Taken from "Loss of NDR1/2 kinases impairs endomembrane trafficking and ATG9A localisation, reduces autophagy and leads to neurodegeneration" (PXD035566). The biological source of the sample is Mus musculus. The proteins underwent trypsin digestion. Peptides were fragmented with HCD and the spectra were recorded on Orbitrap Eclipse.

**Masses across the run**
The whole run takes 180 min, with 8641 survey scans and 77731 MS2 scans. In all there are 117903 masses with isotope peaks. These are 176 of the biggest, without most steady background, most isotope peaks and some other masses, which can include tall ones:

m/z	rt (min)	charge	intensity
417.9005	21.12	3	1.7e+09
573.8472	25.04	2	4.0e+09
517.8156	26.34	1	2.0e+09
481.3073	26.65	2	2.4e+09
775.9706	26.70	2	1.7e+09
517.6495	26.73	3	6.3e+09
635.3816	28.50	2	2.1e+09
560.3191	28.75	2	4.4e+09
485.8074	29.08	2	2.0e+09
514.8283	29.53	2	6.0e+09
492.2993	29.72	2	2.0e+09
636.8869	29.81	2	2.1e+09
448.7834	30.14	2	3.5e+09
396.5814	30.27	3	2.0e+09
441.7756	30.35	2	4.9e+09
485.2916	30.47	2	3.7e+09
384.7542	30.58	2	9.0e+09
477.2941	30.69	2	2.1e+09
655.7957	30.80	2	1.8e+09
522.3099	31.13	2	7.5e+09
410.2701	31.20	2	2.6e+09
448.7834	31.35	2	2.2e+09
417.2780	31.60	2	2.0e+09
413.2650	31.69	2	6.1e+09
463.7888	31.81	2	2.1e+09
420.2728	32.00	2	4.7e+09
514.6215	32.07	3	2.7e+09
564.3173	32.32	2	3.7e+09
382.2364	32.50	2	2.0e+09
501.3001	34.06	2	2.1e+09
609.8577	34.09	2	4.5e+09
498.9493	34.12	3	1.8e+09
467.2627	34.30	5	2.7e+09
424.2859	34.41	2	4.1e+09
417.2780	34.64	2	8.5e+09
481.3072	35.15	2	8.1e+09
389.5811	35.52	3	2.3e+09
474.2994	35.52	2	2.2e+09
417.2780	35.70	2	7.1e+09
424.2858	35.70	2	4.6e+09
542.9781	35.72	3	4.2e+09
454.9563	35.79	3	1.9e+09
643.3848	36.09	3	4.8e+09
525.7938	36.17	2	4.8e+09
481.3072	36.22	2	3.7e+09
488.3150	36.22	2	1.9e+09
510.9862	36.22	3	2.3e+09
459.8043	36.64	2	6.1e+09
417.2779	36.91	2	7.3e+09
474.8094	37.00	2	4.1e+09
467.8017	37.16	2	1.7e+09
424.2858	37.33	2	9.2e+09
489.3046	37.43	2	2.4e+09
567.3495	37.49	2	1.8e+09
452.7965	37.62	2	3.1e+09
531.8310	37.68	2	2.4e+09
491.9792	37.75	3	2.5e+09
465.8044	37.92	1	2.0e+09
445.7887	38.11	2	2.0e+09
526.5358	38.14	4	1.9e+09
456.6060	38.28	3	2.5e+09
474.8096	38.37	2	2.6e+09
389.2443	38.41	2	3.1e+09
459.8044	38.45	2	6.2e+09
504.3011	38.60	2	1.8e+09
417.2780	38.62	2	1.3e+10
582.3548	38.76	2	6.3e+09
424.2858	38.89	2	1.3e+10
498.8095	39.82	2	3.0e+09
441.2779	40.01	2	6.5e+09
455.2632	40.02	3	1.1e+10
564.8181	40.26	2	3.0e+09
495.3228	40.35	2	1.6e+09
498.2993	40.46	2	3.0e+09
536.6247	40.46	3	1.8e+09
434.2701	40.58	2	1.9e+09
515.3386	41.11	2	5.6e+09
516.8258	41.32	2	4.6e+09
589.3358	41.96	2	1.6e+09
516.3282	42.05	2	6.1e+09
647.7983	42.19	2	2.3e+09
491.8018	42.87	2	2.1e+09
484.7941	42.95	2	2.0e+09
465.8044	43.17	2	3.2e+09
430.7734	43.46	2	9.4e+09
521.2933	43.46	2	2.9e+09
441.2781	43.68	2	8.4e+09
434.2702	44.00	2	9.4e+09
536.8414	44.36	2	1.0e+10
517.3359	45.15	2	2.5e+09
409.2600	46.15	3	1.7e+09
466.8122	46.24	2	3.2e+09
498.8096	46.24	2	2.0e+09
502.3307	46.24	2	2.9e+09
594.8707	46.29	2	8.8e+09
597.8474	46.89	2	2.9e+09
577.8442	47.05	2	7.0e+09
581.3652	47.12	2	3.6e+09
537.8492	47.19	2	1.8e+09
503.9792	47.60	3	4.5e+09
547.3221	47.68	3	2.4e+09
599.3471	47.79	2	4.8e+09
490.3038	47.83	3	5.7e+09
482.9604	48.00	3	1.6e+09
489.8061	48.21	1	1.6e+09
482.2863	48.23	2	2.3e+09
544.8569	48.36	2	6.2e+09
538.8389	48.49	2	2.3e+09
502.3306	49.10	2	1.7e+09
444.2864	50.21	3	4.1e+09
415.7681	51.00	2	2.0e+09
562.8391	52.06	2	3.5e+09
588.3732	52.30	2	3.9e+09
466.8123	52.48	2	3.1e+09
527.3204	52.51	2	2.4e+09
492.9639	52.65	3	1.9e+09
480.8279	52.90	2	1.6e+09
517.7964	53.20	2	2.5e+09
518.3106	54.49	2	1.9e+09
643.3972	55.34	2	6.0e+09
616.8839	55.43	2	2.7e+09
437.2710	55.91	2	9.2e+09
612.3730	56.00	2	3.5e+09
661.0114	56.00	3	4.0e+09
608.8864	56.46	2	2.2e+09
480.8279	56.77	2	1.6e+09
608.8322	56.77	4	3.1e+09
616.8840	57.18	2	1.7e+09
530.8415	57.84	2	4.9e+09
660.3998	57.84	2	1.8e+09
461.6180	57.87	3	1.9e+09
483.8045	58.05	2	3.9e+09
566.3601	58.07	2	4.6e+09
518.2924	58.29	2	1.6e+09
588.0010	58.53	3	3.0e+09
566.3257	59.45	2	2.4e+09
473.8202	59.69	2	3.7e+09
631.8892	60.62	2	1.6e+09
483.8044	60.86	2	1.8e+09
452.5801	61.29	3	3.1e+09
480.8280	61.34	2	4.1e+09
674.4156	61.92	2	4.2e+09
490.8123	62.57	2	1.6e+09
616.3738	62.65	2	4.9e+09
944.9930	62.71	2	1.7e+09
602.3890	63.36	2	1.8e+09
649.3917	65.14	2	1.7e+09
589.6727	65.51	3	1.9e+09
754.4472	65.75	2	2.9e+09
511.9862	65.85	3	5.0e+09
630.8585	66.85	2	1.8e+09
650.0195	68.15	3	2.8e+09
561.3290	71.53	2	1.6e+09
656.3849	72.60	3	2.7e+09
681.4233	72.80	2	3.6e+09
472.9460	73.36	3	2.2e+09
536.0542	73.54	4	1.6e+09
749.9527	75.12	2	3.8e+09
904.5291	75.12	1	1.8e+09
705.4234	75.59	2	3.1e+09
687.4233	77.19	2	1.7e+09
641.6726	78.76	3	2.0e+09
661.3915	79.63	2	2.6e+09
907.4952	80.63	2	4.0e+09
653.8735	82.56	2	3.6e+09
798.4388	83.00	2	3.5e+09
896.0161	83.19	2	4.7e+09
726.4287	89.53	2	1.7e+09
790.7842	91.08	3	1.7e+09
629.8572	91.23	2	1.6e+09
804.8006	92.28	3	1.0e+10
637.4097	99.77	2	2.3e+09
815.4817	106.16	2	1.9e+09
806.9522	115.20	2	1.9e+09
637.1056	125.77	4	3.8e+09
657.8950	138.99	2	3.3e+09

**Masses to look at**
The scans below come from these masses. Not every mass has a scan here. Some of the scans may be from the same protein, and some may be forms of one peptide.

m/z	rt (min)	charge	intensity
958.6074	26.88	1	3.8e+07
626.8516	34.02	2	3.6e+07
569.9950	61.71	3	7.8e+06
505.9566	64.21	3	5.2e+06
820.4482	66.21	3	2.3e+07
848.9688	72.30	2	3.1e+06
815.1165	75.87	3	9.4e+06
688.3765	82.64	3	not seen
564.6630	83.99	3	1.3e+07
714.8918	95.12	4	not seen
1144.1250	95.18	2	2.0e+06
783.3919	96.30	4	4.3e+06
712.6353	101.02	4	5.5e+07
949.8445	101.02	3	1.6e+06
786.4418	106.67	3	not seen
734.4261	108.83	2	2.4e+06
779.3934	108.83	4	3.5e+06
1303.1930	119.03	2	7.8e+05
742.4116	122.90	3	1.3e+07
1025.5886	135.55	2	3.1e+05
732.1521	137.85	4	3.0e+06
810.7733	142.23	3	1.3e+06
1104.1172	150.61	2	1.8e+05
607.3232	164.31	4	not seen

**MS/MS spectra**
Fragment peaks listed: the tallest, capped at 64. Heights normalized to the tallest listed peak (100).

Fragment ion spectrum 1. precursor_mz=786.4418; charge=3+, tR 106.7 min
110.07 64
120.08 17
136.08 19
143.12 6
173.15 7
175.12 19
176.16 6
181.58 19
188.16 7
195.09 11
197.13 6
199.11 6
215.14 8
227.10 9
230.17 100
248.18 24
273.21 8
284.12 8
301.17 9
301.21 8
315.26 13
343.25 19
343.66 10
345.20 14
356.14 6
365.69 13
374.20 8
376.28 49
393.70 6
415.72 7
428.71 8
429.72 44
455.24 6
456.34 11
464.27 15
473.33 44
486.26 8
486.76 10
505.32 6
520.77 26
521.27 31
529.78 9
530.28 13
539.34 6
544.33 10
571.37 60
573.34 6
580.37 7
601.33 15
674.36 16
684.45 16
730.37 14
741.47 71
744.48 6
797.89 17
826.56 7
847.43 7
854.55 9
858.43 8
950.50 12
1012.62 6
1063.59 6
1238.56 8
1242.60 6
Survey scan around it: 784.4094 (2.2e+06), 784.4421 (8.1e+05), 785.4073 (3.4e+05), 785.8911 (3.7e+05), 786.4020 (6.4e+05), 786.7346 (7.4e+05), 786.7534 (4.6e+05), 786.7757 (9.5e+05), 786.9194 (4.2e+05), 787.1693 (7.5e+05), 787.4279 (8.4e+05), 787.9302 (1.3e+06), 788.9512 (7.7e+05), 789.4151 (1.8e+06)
What it could be:
1. (+229.16)-DVTELYLEGNHLTAVPK(+229.16) (more likely than not)
Annotation: imm. H 110.07, imm. Y 136.08, cleaved tag 230.17, b1 345.20, y1 376.28, y2 473.33, b4 674.36, y5 744.48, b6 950.50, b7 1063.59

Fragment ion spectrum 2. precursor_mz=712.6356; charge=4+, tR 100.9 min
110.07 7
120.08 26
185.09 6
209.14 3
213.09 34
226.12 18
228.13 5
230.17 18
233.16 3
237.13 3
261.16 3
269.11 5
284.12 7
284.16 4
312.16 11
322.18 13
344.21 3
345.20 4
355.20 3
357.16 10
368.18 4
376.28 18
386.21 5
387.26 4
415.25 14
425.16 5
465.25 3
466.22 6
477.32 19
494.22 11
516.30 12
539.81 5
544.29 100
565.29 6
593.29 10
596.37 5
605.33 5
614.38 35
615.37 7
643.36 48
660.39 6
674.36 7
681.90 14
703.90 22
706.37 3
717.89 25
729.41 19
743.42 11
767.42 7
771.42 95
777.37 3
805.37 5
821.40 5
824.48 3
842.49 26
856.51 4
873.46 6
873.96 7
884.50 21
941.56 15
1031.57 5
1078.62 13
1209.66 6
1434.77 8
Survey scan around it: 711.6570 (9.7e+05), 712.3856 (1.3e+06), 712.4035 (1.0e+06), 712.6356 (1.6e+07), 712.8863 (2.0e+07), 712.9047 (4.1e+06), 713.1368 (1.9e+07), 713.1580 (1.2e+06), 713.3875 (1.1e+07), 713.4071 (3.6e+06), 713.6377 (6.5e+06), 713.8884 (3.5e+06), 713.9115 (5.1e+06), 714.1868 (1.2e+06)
What it could be:
1. (+229.16)-GGAEVQIFAPDVPQMHVIDHTK(+229.16) (almost certain)
Annotation: imm. H 110.07, imm. F 120.08, int. PD-CO 185.09, int. HV-CO 209.14, int. PD 213.09, int. PQ 226.12, int. VQ 228.13, cleaved tag 230.17, int. IF-CO 233.16, int. HV 237.13, int. IF 261.16, int. MH 269.11, int. APD 284.12, int. PDV 312.16, b2 344.21, int. PQM 357.16, int. MHV 368.18, y1 376.28, a3 387.26, b3 415.25, int. HVID 465.25, y2 477.32, int. PQMH 494.22, a4 516.30, y7++ 539.81, b4 544.29, int. PQMHV 593.29, y3-H2O 596.37, y8++ 605.33, y3 614.38, a5 615.37, b5 643.36, int. PQMHVI 706.37, y10++ 717.89, y4 729.41, a6 743.42, y11++ 767.42, b6 771.42, y5-H2O 824.48, y5 842.49, a7 856.51, y13++ 873.46, y13++ isotope 873.96, b7 884.50, y6 941.56, b8 1031.57, y7 1078.62, y8 1209.66, y10 1434.77

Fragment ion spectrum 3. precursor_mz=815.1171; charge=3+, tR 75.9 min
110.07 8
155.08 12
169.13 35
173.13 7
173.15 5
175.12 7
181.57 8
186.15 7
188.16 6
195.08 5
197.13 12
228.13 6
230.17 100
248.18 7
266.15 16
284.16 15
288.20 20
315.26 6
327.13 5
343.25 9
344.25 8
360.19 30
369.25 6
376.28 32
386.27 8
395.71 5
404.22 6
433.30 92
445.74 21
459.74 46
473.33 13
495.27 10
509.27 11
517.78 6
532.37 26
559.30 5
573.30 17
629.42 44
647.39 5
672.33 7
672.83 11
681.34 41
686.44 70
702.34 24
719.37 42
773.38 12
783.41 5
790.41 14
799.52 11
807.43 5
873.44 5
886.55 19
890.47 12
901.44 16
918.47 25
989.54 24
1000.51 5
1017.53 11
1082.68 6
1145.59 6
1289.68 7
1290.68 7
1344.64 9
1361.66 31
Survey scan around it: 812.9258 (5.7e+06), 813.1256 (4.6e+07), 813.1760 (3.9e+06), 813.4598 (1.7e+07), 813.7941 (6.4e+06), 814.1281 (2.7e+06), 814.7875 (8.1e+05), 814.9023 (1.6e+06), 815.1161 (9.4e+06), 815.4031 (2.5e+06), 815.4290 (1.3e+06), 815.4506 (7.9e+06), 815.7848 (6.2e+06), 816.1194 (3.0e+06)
What it could be:
1. (+229.16)-RMSDAQVQTDPVSIGPVGK(+229.16) (almost certain)
Annotation: int. GP 155.08, int. PV-CO 169.13, int. PV 197.13, int. QV 228.13, cleaved tag 230.17, int. PVS-H2O 266.15, int. PVS 284.16, b4++ 360.19, y1 376.28, b1 386.27, b5++ 395.71, y2 433.30, b6++ 459.74, b7++ 509.27, y3 532.37, b8++ 573.30, y4 629.42, b10-H2O++ 672.33, b10-NH3++ 672.83, b10++ 681.34, y5 686.44, b4-NH3 702.34, b4 719.37, b5-NH3 773.38, b5 790.41, y6 799.52, y7 886.55, a6 890.47, b6-NH3 901.44, b6 918.47, a7 989.54, b7-NH3 1000.51, b7 1017.53, y9 1082.68, b8 1145.59, b10-NH3 1344.64, b10 1361.66

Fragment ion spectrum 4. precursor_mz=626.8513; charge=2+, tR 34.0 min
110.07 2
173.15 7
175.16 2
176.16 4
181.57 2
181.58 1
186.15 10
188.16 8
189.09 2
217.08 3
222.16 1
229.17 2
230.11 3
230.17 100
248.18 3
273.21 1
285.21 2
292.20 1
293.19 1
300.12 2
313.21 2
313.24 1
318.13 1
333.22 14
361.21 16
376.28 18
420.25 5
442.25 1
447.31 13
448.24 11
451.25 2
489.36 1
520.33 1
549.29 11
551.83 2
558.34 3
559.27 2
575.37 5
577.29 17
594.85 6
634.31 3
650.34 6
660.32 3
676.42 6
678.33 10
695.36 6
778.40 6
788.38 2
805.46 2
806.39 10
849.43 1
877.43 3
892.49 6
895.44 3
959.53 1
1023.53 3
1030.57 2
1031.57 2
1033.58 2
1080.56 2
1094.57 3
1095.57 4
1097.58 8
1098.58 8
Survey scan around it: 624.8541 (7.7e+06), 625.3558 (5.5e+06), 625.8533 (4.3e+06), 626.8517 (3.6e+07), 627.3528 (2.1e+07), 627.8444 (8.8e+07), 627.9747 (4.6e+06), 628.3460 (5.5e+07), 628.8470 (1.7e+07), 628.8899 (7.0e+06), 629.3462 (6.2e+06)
What it could be:
1. (+229.16)-MSETQAK(+229.16) (almost certain)
Annotation: cleaved tag 230.17, int. SET-H2O 300.12, int. SET 318.13, a1 333.22, b1 361.21, y1 376.28, a2 420.25, y2 447.31, b2 448.24, a3 549.29, y3-NH3 558.34, b3-H2O 559.27, y3 575.37, b3 577.29, a4 650.34, b4-H2O 660.32, y4 676.42, b4 678.33, a5 778.40, b5-H2O 788.38, y5 805.46, b5 806.39, a6 849.43, b6 877.43, y6 892.49

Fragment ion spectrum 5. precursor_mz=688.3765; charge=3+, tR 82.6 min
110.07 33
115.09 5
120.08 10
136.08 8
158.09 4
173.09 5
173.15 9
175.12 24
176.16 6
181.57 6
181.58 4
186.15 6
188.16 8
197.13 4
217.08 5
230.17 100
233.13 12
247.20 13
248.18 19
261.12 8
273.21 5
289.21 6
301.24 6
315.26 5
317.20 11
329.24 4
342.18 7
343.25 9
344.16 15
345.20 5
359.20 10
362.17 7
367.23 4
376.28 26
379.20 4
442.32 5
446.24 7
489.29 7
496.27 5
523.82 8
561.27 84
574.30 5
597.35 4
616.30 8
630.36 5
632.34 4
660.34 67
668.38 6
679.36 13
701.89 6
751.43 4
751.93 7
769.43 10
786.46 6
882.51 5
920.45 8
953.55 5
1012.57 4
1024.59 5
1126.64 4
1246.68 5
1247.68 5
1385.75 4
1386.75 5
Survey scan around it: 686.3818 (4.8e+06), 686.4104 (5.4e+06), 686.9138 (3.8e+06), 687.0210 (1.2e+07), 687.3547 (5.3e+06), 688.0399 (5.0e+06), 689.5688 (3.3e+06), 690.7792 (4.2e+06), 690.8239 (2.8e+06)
What it could be: unidentified

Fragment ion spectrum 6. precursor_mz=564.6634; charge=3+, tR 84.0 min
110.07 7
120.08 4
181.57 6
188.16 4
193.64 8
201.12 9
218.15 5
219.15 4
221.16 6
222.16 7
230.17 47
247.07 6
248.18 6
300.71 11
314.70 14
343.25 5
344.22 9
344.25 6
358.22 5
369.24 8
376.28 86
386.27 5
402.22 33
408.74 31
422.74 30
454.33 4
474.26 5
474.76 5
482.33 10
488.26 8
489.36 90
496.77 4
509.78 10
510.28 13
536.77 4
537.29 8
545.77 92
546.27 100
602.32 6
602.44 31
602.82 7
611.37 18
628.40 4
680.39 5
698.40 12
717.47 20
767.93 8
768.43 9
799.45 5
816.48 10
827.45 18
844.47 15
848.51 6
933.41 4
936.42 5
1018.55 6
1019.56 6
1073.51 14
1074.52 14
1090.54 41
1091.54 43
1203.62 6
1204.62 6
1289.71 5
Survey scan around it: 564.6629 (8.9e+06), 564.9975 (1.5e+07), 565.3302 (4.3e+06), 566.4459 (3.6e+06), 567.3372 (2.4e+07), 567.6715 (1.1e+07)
What it could be:
1. (+229.16)-RLESEMDILK(+229.16) (almost certain)
Annotation: b1++ 193.64, cleaved tag 230.17, int. MD 247.07, b3++ 314.70, b4++ 358.22, y1 376.28, b1 386.27, b5++ 422.74, b2-NH3 482.33, b6++ 488.26, y2 489.36, b7-H2O++ 536.77, b7++ 545.77, b7++ isotope 546.27, b8++ 602.32, y3 602.44, b8++ isotope 602.82, b3-NH3 611.37, b3 628.40, b4-NH3 698.40, y4 717.47, a5 816.48, b5-NH3 827.45, b5 844.47, y5 848.51, b7-NH3 1073.51, b7-NH3 isotope 1074.52, b7 1090.54, b7 isotope 1091.54, b8 1203.62, b8 isotope 1204.62

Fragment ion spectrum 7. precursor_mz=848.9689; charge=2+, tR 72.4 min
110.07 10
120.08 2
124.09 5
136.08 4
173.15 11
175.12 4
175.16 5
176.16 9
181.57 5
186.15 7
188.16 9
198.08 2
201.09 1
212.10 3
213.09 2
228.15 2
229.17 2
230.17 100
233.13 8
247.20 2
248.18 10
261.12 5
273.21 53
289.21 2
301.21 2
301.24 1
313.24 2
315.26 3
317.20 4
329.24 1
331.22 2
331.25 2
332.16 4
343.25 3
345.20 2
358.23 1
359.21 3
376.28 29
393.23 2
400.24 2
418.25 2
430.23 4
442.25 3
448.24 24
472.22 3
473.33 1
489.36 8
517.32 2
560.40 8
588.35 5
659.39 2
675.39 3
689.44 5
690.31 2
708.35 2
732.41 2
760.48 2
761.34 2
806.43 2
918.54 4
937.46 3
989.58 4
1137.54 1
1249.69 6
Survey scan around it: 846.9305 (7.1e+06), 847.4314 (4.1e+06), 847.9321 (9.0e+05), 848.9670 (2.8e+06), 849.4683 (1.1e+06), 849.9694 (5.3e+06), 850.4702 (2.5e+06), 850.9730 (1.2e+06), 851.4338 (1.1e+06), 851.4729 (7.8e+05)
What it could be:
1. (+229.16)-W(+31.99)PYAGTAEAIK(+229.16) (highly likely)
Annotation: imm. Y 136.08, cleaved tag 230.17, int. PYA 332.16, y1 376.28, b1 448.24, y2 489.36, y3 560.40, y4 689.44, b3 708.35, y5 760.48, y7 918.54, b6 937.46, y8 989.58, b8 1137.54, y10 1249.69

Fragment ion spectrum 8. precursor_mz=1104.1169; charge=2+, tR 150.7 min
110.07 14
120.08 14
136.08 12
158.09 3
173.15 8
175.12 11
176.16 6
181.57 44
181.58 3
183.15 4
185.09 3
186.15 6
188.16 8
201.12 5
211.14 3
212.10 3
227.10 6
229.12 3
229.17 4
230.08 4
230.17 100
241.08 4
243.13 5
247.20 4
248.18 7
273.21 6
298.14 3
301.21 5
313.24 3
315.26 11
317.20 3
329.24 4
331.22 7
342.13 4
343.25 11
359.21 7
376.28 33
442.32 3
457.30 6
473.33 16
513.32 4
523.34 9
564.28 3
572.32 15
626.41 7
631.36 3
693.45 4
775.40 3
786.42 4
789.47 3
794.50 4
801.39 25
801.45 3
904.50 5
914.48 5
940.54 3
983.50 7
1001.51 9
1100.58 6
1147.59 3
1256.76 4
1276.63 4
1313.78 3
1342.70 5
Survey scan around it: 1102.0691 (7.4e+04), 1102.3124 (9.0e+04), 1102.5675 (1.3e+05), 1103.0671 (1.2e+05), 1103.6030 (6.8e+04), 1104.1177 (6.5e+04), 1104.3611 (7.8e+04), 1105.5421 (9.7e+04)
What it could be:
1. (+229.16)-LNDNDISVLEATGIFK(+229.16) (almost certain)
Annotation: imm. F 120.08, cleaved tag 230.17, a1 315.26, b1 343.25, y1 376.28, b2 457.30, y2 523.34, b3 572.32, y4 693.45, y5 794.50, b5 801.39, b6 914.48, b7-H2O 983.50, b7 1001.51, b8 1100.58, b10 1342.70

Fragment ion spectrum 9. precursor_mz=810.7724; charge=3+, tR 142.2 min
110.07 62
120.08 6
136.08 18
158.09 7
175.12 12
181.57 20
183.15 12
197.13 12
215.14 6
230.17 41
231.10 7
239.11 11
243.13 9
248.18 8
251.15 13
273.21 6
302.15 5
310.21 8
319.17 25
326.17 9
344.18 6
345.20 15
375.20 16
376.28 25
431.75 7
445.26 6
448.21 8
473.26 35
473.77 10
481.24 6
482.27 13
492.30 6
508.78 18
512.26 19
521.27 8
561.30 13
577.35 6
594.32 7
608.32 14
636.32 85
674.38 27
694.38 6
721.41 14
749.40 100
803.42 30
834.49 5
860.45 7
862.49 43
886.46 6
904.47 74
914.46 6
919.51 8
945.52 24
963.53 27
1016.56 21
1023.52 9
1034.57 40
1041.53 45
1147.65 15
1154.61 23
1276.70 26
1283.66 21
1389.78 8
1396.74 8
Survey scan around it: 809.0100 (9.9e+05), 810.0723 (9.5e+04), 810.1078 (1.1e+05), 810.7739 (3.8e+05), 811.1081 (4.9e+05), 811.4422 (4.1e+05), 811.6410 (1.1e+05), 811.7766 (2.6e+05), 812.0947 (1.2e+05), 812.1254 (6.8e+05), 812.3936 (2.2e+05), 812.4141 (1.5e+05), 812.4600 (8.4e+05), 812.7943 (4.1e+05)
What it could be:
1. (+229.16)-DQYLLTALELHTELLESGR (almost certain)
Annotation: imm. H 110.07, imm. Y 136.08, y1-NH3 158.09, y1 175.12, int. LT-H2O 197.13, int. LT 215.14, cleaved tag 230.17, int. TE 231.10, int. HT 239.11, int. LE 243.13, int. LH 251.15, y3-NH3 302.15, y3 319.17, int. TEL-H2O 326.17, int. TEL 344.18, b1 345.20, a2 445.26, y4 448.21, b2 473.26, int. ELHT 481.24, y9-H2O++ 512.26, y9++ 521.27, y5 561.30, a3 608.32, b3 636.32, y6 674.38, a4 721.41, b4 749.40, y7 803.42, a5 834.49, b5 862.49, y8-H2O 886.46, y8 904.47, b6-H2O 945.52, b6 963.53, b7-H2O 1016.56, y9-H2O 1023.52, b7 1034.57, y9 1041.53, b8 1147.65, y10 1154.61, b9 1276.70, y11 1283.66, b10 1389.78, y12 1396.74

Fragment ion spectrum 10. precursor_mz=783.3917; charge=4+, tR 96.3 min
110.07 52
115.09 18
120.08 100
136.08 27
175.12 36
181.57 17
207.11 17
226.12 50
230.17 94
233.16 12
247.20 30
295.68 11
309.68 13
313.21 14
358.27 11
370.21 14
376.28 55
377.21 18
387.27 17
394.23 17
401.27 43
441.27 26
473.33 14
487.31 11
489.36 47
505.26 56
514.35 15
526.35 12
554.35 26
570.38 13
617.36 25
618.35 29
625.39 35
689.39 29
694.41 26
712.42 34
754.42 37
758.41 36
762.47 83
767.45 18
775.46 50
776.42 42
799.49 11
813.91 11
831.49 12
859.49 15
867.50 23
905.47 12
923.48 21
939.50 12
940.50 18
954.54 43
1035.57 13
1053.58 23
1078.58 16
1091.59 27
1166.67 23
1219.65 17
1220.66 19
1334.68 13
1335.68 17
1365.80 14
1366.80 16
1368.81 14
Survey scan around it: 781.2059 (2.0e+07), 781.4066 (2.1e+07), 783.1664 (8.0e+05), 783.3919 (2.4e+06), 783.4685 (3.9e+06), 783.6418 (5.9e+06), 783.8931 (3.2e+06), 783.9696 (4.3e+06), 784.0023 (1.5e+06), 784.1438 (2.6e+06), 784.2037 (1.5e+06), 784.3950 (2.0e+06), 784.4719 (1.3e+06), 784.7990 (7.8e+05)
What it could be:
1. (+229.16)-M(+15.99)QLASFLEDPQYQDQHSLHTEVIR (almost certain)
Annotation: imm. H 110.07, imm. F 120.08, imm. Y 136.08, y1 175.12, cleaved tag 230.17, b1 377.21, y3 387.27, b2-CH4SO 441.27, b2 505.26, b3-CH4SO 554.35, y5 617.36, b3 618.35, b4-CH4SO 625.39, b4 689.39, b5-CH4SO 712.42, y6 754.42, b5-H2O 758.41, b5 776.42, b6-CH4SO 859.49, y7 867.50, b6-H2O 905.47, b6 923.48, y8 954.54, y9 1091.59, y10 1219.65, y10 isotope 1220.66, y11 1334.68, y11 isotope 1335.68

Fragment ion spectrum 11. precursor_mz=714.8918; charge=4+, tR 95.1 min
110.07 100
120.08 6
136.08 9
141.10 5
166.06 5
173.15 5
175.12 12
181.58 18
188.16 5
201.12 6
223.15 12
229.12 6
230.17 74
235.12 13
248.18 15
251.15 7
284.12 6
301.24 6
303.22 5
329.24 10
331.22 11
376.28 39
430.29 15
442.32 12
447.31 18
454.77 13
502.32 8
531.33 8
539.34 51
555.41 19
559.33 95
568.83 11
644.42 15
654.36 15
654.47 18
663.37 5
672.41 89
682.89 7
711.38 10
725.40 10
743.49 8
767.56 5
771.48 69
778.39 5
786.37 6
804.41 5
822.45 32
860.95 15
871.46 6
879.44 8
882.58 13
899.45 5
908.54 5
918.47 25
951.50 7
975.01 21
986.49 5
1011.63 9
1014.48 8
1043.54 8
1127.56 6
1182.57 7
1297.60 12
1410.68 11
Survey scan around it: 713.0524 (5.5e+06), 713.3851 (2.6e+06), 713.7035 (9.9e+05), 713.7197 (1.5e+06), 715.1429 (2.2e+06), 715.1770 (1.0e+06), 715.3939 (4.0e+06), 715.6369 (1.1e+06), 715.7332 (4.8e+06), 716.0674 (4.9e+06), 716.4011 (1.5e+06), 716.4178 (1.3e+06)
What it could be:
1. (+229.16)-TVEIVHIDIADRSQVEPADYK(+229.16) (almost certain)
Annotation: imm. H 110.07, imm. Y 136.08, int. VE-CO 201.12, int. HI-CO 223.15, int. VE 229.12, cleaved tag 230.17, int. HI 251.15, int. PAD 284.12, a1 303.22, b1 331.22, y1 376.28, b2 430.29, b6++ 454.77, a3 531.33, y2 539.34, b3 559.33, b8++ 568.83, a4 644.42, y3 654.36, b4 672.41, y10++ 711.38, y4 725.40, a5 743.49, b5 771.48, y12++ 804.41, y5 822.45, y13++ 860.95, b6 908.54, y14++ 918.47, y6 951.50, y15++ 975.01, y16++ 1043.54

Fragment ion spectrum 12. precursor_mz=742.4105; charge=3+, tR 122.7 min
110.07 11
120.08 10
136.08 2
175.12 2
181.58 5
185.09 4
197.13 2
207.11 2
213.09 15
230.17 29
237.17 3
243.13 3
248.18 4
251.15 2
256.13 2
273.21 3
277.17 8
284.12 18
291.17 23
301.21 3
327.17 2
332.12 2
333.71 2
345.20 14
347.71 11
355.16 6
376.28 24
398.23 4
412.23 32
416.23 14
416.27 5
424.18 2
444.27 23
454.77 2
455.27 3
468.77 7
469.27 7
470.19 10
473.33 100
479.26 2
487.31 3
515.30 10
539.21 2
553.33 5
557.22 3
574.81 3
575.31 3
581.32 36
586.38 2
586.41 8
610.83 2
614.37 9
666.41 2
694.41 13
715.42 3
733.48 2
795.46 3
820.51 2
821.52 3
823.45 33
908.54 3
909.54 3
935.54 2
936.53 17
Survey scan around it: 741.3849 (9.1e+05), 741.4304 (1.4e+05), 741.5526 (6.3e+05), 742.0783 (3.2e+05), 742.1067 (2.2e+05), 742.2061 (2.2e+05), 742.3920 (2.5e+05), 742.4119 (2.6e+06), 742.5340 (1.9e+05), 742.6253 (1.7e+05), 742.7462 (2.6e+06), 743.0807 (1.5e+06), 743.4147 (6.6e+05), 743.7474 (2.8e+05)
What it could be:
1. (+229.16)-DVHLEIPDAADSFIPK(+229.16) (almost certain)
Annotation: imm. H 110.07, imm. F 120.08, int. PD-CO 185.09, int. PD 213.09, cleaved tag 230.17, y2++ 237.17, int. LE 243.13, int. HL 251.15, int. PDA 284.12, b3++ 291.17, b1 345.20, b4++ 347.71, int. PDAA 355.16, y1 376.28, b5++ 412.23, a2 416.27, b2 444.27, b6++ 468.77, b6++ isotope 469.27, int. PDAAD 470.19, y2 473.33, int. VHLE 479.26, a3 553.33, int. PDAADS 557.22, b8++ 574.81, b8++ isotope 575.31, b3 581.32, y3 586.41, a4 666.41, b4 694.41, y4 733.48, a5 795.46, y5 820.51, b5 823.45, a6 908.54, a6 isotope 909.54, y6 935.54, b6 936.53

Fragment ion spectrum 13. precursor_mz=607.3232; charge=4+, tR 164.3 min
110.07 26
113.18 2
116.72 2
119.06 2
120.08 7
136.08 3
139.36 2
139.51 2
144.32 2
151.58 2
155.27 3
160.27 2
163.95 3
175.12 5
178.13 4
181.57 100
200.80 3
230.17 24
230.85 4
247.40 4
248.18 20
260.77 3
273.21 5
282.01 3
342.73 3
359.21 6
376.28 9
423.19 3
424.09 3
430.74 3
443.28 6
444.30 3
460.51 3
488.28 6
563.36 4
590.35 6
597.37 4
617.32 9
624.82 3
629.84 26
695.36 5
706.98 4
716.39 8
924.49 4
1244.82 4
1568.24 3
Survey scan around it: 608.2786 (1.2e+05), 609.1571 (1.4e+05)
What it could be:
1. (+229.16)-RLEEALMADMLAHVEELAR (highly likely)
Annotation: imm. H 110.07, y1 175.12, cleaved tag 230.17, y4 488.28, y5 617.32, b9++ 629.84, b10++ 695.36, y6 716.39, y8 924.49

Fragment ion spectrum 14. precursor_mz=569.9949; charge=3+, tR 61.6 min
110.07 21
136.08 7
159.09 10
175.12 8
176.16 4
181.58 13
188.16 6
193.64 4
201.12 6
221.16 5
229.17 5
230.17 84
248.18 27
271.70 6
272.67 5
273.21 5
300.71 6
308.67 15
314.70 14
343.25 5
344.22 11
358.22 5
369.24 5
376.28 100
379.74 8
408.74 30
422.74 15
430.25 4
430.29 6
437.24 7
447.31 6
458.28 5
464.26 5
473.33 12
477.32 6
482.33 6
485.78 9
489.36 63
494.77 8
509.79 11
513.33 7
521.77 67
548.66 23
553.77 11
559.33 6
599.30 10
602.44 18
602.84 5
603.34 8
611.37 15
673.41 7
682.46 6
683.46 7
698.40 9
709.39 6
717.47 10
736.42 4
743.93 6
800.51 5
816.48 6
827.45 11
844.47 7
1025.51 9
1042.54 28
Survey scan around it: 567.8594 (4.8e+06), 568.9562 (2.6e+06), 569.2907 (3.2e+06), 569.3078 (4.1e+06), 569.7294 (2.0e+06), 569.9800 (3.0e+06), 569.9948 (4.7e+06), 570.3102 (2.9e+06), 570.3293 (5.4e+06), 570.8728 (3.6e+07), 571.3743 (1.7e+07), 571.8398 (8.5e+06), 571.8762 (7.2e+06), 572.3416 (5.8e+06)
Against scan 6, this peptide measures about 15.99 Da heavier. Shared peaks include that scan's b3++, b4++, b5, b5++, y1, y2, y3 and y4. Moved by the same mass, divided by the ion's charge: scan 6's b7++ to 553.77.
What it could be:
1. (+229.16)-RLESEM(+15.99)DILK(+229.16) (almost certain)
Annotation: b1++ 193.64, cleaved tag 230.17, b3++ 314.70, b4++ 358.22, y1 376.28, b5++ 422.74, b2-NH3 482.33, y2 489.36, parent-CH4SO+++ 548.66, b7++ 553.77, y3 602.44, b3-NH3 611.37, b4-NH3 698.40, y4 717.47, y5-CH4SO 800.51, a5 816.48, b5-NH3 827.45, b5 844.47, b7-CH4SO 1042.54

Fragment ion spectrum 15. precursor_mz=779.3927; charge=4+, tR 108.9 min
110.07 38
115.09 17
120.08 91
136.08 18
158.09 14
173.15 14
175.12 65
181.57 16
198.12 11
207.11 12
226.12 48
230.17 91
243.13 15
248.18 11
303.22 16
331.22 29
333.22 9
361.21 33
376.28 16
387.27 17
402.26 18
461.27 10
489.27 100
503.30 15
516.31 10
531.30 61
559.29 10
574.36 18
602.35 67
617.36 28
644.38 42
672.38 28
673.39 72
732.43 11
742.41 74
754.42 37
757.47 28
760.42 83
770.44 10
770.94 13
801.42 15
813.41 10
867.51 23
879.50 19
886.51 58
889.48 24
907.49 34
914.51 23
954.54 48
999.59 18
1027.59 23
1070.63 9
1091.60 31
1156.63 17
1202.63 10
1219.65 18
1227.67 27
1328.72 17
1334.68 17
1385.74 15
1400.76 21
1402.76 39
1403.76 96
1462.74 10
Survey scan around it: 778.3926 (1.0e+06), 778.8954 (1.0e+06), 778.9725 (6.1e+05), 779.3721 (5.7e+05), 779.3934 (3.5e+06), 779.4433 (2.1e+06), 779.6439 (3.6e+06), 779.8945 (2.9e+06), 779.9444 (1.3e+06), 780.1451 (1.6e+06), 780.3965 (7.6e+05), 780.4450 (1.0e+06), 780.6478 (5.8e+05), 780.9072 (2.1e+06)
Compared with scan 10, this peptide measures about 16.00 Da lighter. Recurring here: scan 10's y3, y5, y6, y7, y8, y9, y10 and y11. Moved by the same mass: scan 10's b1 to 361.21, b2 to 489.27, b3 to 602.35, b4 to 673.39, b5 to 760.42.
What it could be:
1. (+229.16)-MQLASFLEDPQYQDQHSLHTEVIR (almost certain)
Annotation: imm. H 110.07, imm. F 120.08, imm. Y 136.08, y1-NH3 158.09, y1 175.12, int. PQ-CO 198.12, int. PQ 226.12, cleaved tag 230.17, int. LE 243.13, a1 333.22, b1 361.21, y3 387.27, a2 461.27, b2 489.27, y4 516.31, a3 574.36, b3 602.35, y5 617.36, b4 673.39, a5 732.43, b5-H2O 742.41, y6 754.42, b5 760.42, y13++ 813.41, y7 867.51, a6 879.50, b6-H2O 889.48, b6 907.49, y8 954.54, y9 1091.60, y10-NH3 1202.63, y10 1219.65, y11 1334.68, y12 1462.74

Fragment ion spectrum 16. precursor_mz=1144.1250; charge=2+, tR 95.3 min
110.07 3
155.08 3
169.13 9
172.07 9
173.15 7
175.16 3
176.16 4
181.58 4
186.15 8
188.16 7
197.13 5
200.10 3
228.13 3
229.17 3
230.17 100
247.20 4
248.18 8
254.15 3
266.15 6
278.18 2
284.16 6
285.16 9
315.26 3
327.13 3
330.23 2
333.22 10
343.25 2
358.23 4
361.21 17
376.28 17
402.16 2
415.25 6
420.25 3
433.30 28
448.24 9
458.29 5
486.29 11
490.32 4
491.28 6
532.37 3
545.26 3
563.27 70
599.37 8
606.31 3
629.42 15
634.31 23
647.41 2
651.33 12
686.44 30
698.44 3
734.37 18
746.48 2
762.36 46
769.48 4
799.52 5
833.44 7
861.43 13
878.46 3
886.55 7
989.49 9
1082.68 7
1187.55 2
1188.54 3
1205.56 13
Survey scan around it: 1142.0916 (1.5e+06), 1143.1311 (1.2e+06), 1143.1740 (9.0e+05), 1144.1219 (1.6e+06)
Against scan 3, the neutral mass is about 156.09 Da lighter. Recurring here: scan 3's y1, y2, y3, y4, y5, y6, y7 and y9. Moved by the same mass: that scan's b4 to 563.27 (b3 here), b5 to 634.31 (b4 here), b6 to 762.36 (b5 here), b7 to 861.43 (b6 here), b8 to 989.49 (b7 here).
What it could be:
1. (+229.16)-MSDAQVQTDPVSIGPVGK(+229.16) (almost certain)
Annotation: int. GP 155.08, int. PV-CO 169.13, int. PV 197.13, int. AQ 200.10, int. QV 228.13, cleaved tag 230.17, int. GPV 254.15, int. PVS-H2O 266.15, int. PVS 284.16, a1 333.22, b1 361.21, y1 376.28, int. SDAQ 402.16, a2 420.25, y2 433.30, b2 448.24, y3 532.37, b3-H2O 545.26, b3 563.27, a4 606.31, y4 629.42, b4 634.31, y5 686.44, a5 734.37, b5 762.36, y6 799.52, a6 833.44, b6 861.43, y7 886.55, b7 989.49, y9 1082.68, b9-H2O 1187.55, b9-NH3 1188.54, b9 1205.56

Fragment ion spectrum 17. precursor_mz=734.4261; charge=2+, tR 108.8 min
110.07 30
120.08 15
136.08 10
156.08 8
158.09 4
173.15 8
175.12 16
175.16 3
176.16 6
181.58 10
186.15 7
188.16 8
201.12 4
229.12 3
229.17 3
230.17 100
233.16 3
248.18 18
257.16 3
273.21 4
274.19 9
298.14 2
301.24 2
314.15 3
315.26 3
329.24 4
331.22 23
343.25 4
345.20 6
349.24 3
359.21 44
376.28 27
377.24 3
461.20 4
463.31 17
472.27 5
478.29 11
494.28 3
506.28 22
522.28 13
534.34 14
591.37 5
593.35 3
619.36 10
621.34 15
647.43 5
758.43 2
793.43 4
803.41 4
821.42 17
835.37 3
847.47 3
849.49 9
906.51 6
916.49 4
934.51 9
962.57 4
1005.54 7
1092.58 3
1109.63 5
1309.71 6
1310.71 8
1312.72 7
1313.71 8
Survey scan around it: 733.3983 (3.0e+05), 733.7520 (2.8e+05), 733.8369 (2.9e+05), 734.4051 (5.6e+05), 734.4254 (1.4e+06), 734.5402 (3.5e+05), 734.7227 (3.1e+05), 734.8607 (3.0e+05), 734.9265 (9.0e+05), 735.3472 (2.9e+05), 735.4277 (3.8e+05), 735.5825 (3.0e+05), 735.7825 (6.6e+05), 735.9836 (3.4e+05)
What it could be:
1. (+229.16)-EFLDSLASK(+229.16) (almost certain)
Annotation: imm. F 120.08, int. SL 201.12, int. LD 229.12, cleaved tag 230.17, a1 331.22, b1 359.21, y1 376.28, y2 463.31, a2 478.29, b2 506.28, y3 534.34, a3 591.37, b3 619.36, y4 647.43, a5 793.43, b5-H2O 803.41, b5 821.42, y6 849.49, a6 906.51, b6-H2O 916.49, b6 934.51, y7 962.57, b7 1005.54, b8 1092.58, y8 1109.63

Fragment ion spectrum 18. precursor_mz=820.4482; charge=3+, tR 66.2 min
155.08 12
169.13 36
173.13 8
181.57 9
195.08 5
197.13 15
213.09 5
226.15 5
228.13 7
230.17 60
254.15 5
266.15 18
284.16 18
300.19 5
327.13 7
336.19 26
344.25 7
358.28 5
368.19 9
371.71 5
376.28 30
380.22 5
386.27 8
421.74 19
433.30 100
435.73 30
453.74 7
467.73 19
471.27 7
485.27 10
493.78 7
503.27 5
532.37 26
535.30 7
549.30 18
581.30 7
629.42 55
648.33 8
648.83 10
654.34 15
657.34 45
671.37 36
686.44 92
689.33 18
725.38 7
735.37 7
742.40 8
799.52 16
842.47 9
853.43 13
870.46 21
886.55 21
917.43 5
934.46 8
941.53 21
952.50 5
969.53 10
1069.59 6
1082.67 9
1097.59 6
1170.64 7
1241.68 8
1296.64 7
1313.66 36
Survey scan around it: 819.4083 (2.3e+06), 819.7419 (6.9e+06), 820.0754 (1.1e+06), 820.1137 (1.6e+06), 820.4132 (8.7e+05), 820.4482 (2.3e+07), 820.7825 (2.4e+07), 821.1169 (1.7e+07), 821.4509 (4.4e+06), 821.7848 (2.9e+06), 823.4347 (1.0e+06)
Against scan 3, the neutral mass is about 15.99 Da heavier. Recurring here: that scan's y1, y2, y3, y4, y5, y6, y7 and y9. Moved by the same mass, divided by the ion's charge: scan 3's b4 to 735.37, b4++ to 368.19, b6 to 934.46, b6++ to 467.73, b8++ to 581.30.
What it could be:
1. (+229.16)-RM(+15.99)SDAQVQTDPVSIGPVGK(+229.16) (almost certain)
Annotation: int. GP 155.08, int. PV-CO 169.13, int. PV 197.13, int. DP 213.09, int. QV 228.13, cleaved tag 230.17, int. GPV 254.15, int. PVS-H2O 266.15, int. PVS 284.16, a1 358.28, b4++ 368.19, y1 376.28, b1 386.27, y2 433.30, b6++ 467.73, y3 532.37, b8++ 581.30, y4 629.42, b4-CH4SO 671.37, y5 686.44, b10++ 689.33, b4 735.37, b5-CH4SO 742.40, y6 799.52, b6-CH4SO 870.46, y7 886.55, b6-NH3 917.43, b6 934.46, b7-CH4SO 969.53, y9 1082.67, b8-CH4SO 1097.59, b10-CH4SO 1313.66

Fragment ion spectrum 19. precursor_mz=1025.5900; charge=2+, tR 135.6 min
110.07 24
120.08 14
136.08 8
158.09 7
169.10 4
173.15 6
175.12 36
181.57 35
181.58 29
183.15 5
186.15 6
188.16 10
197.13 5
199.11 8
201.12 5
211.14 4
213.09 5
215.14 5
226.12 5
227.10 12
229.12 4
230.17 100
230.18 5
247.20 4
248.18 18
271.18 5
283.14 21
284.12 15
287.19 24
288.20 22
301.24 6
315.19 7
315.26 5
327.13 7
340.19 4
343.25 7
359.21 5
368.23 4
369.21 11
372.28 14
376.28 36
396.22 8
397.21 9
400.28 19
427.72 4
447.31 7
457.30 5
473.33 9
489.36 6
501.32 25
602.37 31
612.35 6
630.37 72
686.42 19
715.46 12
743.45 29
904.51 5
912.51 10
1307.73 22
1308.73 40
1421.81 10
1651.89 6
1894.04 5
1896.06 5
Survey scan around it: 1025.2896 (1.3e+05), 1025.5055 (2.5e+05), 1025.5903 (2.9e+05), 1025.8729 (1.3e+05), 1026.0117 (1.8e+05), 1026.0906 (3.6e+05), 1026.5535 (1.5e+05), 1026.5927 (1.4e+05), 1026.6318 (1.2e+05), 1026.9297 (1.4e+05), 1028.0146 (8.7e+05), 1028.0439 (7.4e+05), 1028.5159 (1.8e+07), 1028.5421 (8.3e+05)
What it could be:
1. (+229.16)-GLTEIPANLPEGIVEIR (almost certain)
Annotation: y1-NH3 158.09, y1 175.12, cleaved tag 230.17, y2-NH3 271.18, int. PAN 283.14, int. PEG 284.12, b1 287.19, y2 288.20, int. EIP 340.19, a2 372.28, int. IPAN 396.22, int. LPEG 397.21, b2 400.28, a3 473.33, b3 501.32, a4 602.37, b4-H2O 612.35, b4 630.37, y6 686.42, a5 715.46, b5 743.45, y8 912.51, y12 1307.73

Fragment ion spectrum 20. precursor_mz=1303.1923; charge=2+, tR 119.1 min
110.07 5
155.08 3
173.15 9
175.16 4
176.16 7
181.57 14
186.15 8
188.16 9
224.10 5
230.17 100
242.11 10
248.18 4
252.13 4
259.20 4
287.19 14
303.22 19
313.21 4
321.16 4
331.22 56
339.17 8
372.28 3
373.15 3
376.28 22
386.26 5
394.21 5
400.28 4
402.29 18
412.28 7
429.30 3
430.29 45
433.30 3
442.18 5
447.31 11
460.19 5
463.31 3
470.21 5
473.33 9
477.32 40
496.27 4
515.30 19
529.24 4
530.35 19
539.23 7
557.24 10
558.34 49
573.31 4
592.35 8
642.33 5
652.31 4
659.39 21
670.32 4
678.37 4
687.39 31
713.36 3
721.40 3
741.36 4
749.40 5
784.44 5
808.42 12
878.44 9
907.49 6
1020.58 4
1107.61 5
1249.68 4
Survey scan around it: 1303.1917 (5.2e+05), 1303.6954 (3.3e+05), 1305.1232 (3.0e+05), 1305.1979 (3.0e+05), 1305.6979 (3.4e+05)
What it could be:
1. (+229.16)-TVQEPPGSMSIAASLVSEDTK(+229.16) (almost certain)
Annotation: int. PG 155.08, int. PGS-H2O 224.10, cleaved tag 230.17, int. PGS 242.11, int. PPG 252.13, a1 303.22, b1 331.22, int. PPGS 339.17, int. PGSM 373.15, y1 376.28, a2 402.29, b2-H2O 412.28, b2 430.29, int. PGSMS 460.19, int. PPGSM 470.21, y2 477.32, a3 530.35, int. PPGSMS 557.24, b3 558.34, y3 592.35, a4 659.39, b4 687.39, y4 721.40, b5 784.44, y5 808.42, y6 907.49, y7 1020.58, y8 1107.61, y10 1249.68

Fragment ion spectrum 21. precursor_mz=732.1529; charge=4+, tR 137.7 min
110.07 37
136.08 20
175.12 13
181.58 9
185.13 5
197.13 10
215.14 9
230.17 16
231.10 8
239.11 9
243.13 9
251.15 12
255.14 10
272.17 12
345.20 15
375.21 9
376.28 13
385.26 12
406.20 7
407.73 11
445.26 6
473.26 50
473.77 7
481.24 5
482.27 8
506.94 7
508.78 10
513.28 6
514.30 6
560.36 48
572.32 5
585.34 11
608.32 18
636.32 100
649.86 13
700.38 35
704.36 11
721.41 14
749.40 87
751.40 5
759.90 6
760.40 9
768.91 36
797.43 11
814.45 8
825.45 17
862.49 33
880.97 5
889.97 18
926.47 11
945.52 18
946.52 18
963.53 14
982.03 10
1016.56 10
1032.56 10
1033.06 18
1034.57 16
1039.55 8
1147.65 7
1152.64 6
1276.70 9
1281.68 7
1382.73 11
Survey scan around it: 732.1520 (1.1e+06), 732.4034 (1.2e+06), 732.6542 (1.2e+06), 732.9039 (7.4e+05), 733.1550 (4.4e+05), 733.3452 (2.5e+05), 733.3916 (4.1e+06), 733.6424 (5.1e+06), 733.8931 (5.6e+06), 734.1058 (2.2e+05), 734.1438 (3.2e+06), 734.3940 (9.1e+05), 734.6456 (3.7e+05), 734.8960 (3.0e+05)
Against scan 9, the neutral mass is about 495.29 Da heavier. Shared peaks include scan 9's b3, b4, b5, b6, b7, b8, b9 and y1. Shifted by that mass, divided by the ion's charge: scan 9's y3 to 814.45 (y7 here), y9++ to 768.91 (y13++ here).
What it could be:
1. (+229.16)-DQYLLTALELHTELLESGRELPR (almost certain)
Annotation: imm. H 110.07, imm. Y 136.08, y1 175.12, int. AL 185.13, int. LT-H2O 197.13, int. LT 215.14, cleaved tag 230.17, int. TE 231.10, int. HT 239.11, int. LE 243.13, int. LH 251.15, y2-NH3 255.14, y2 272.17, b1 345.20, y3 385.26, y7++ 407.73, a2 445.26, b2 473.26, int. ELHT 481.24, y4 514.30, y10++ 585.34, a3 608.32, b3 636.32, y11++ 649.86, y12++ 700.38, a4 721.41, b4 749.40, y13-H2O++ 759.90, y13-NH3++ 760.40, y13++ 768.91, y7-NH3 797.43, y7 814.45, y14++ 825.45, b5 862.49, y15-H2O++ 880.97, y15++ 889.97, y8-NH3 926.47, b6-H2O 945.52, y16++ 946.52, b6 963.53, y17++ 982.03, b7-H2O 1016.56, y18++ 1032.56, y18++ isotope 1033.06, b7 1034.57, y9-NH3 1039.55, b8 1147.65, y10-NH3 1152.64, b9 1276.70, y11-NH3 1281.68, y12-NH3 1382.73

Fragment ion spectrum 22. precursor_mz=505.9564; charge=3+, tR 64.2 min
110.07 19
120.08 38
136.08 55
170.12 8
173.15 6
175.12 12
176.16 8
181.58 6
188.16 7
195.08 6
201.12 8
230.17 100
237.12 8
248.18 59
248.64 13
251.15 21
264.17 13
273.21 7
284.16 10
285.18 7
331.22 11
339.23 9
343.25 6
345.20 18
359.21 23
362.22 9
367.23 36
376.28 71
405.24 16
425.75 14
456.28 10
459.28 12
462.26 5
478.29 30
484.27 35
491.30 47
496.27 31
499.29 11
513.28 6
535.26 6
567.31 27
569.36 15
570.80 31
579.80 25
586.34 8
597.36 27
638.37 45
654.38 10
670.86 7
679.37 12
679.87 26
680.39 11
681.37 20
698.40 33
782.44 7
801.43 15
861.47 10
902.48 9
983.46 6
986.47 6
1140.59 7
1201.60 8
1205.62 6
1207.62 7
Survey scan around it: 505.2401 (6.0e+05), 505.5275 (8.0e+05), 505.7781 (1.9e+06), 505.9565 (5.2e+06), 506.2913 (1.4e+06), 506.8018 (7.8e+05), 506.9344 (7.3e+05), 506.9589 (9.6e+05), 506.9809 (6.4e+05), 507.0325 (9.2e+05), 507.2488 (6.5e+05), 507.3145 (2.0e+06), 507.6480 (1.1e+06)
What it could be:
1. (+229.16)-DRITYFDK(+229.16) (almost certain)
Annotation: imm. F 120.08, imm. Y 136.08, cleaved tag 230.17, b2++ 251.15, b1 345.20, y1 376.28, b2-NH3 484.27, y2 491.30, b6++ 513.28, b7++ 570.80, y7++ 586.34, b3-NH3 597.36, y3 638.37, b4-NH3 698.40, y4 801.43, b5-NH3 861.47, y5 902.48, b7 1140.59

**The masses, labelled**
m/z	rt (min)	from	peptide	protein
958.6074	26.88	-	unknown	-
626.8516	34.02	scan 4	(+229.16)-MSETQAK(+229.16)	Bcas1
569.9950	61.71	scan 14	(+229.16)-RLESEM(+15.99)DILK(+229.16)	Relch
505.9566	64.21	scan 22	(+229.16)-DRITYFDK(+229.16)	Dock7
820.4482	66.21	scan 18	(+229.16)-RM(+15.99)SDAQVQTDPVSIGPVGK(+229.16)	Bcas1
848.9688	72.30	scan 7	(+229.16)-W(+31.99)PYAGTAEAIK(+229.16)	Gatd3
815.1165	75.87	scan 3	(+229.16)-RMSDAQVQTDPVSIGPVGK(+229.16)	Bcas1
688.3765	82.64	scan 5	unknown	-
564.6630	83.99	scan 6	(+229.16)-RLESEMDILK(+229.16)	Relch
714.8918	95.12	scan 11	(+229.16)-TVEIVHIDIADRSQVEPADYK(+229.16)	Pitpnb
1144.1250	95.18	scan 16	(+229.16)-MSDAQVQTDPVSIGPVGK(+229.16)	Bcas1
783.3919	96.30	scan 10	(+229.16)-M(+15.99)QLASFLEDPQYQDQHSLHTEVIR	Relch
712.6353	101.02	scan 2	(+229.16)-GGAEVQIFAPDVPQMHVIDHTK(+229.16)	Gatd3
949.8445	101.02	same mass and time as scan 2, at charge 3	(+229.16)-GGAEVQIFAPDVPQMHVIDHTK(+229.16)	Gatd3
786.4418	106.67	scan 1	(+229.16)-DVTELYLEGNHLTAVPK(+229.16) (uncertain)	Slit3, if the peptide is right
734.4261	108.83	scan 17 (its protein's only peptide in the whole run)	(+229.16)-EFLDSLASK(+229.16)	Qrich1 (rests on one peptide)
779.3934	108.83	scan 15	(+229.16)-MQLASFLEDPQYQDQHSLHTEVIR	Relch
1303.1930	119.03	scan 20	(+229.16)-TVQEPPGSMSIAASLVSEDTK(+229.16)	Relch
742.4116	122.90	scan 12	(+229.16)-DVHLEIPDAADSFIPK(+229.16)	Relch
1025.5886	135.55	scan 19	(+229.16)-GLTEIPANLPEGIVEIR	Slit3
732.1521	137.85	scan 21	(+229.16)-DQYLLTALELHTELLESGRELPR	Relch
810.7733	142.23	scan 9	(+229.16)-DQYLLTALELHTELLESGR	Relch
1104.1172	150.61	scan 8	(+229.16)-LNDNDISVLEATGIFK(+229.16)	Slit3
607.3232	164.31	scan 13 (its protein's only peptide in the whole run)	(+229.16)-RLEEALMADMLAHVEELAR	Mbd3 (rests on one peptide)

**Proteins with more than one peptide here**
- Scans 2 and 7: 2 peptides of Glutamine amidotransferase-like class 1 domain-containing protein 3, mitochondrial (Gatd3, Q9D172). These scans cover residues 71-92 and 202-212 of its 266 residues.
- Scans 3, 4, 16 and 18: 3 peptides of Breast carcinoma-amplified sequence 1 homolog (Bcas1, Q80YN3). These scans cover residues 327-333 and 613-631 of its 633 residues.
- Scans 6, 9, 10, 12, 14, 15, 20 and 21: 6 peptides of RAB11-binding protein RELCH (Relch, Q148V7). These scans cover residues 104-126, 382-391, 435-450, 1045-1068 and 1171-1191 of its 1216 residues.
- Scans 8 and 19: 2 peptides of Slit homolog 3 protein (Slit3, Q9WVB4). These scans cover residues 297-313 and 539-554 of its 1523 residues. Scan 1 may belong here too.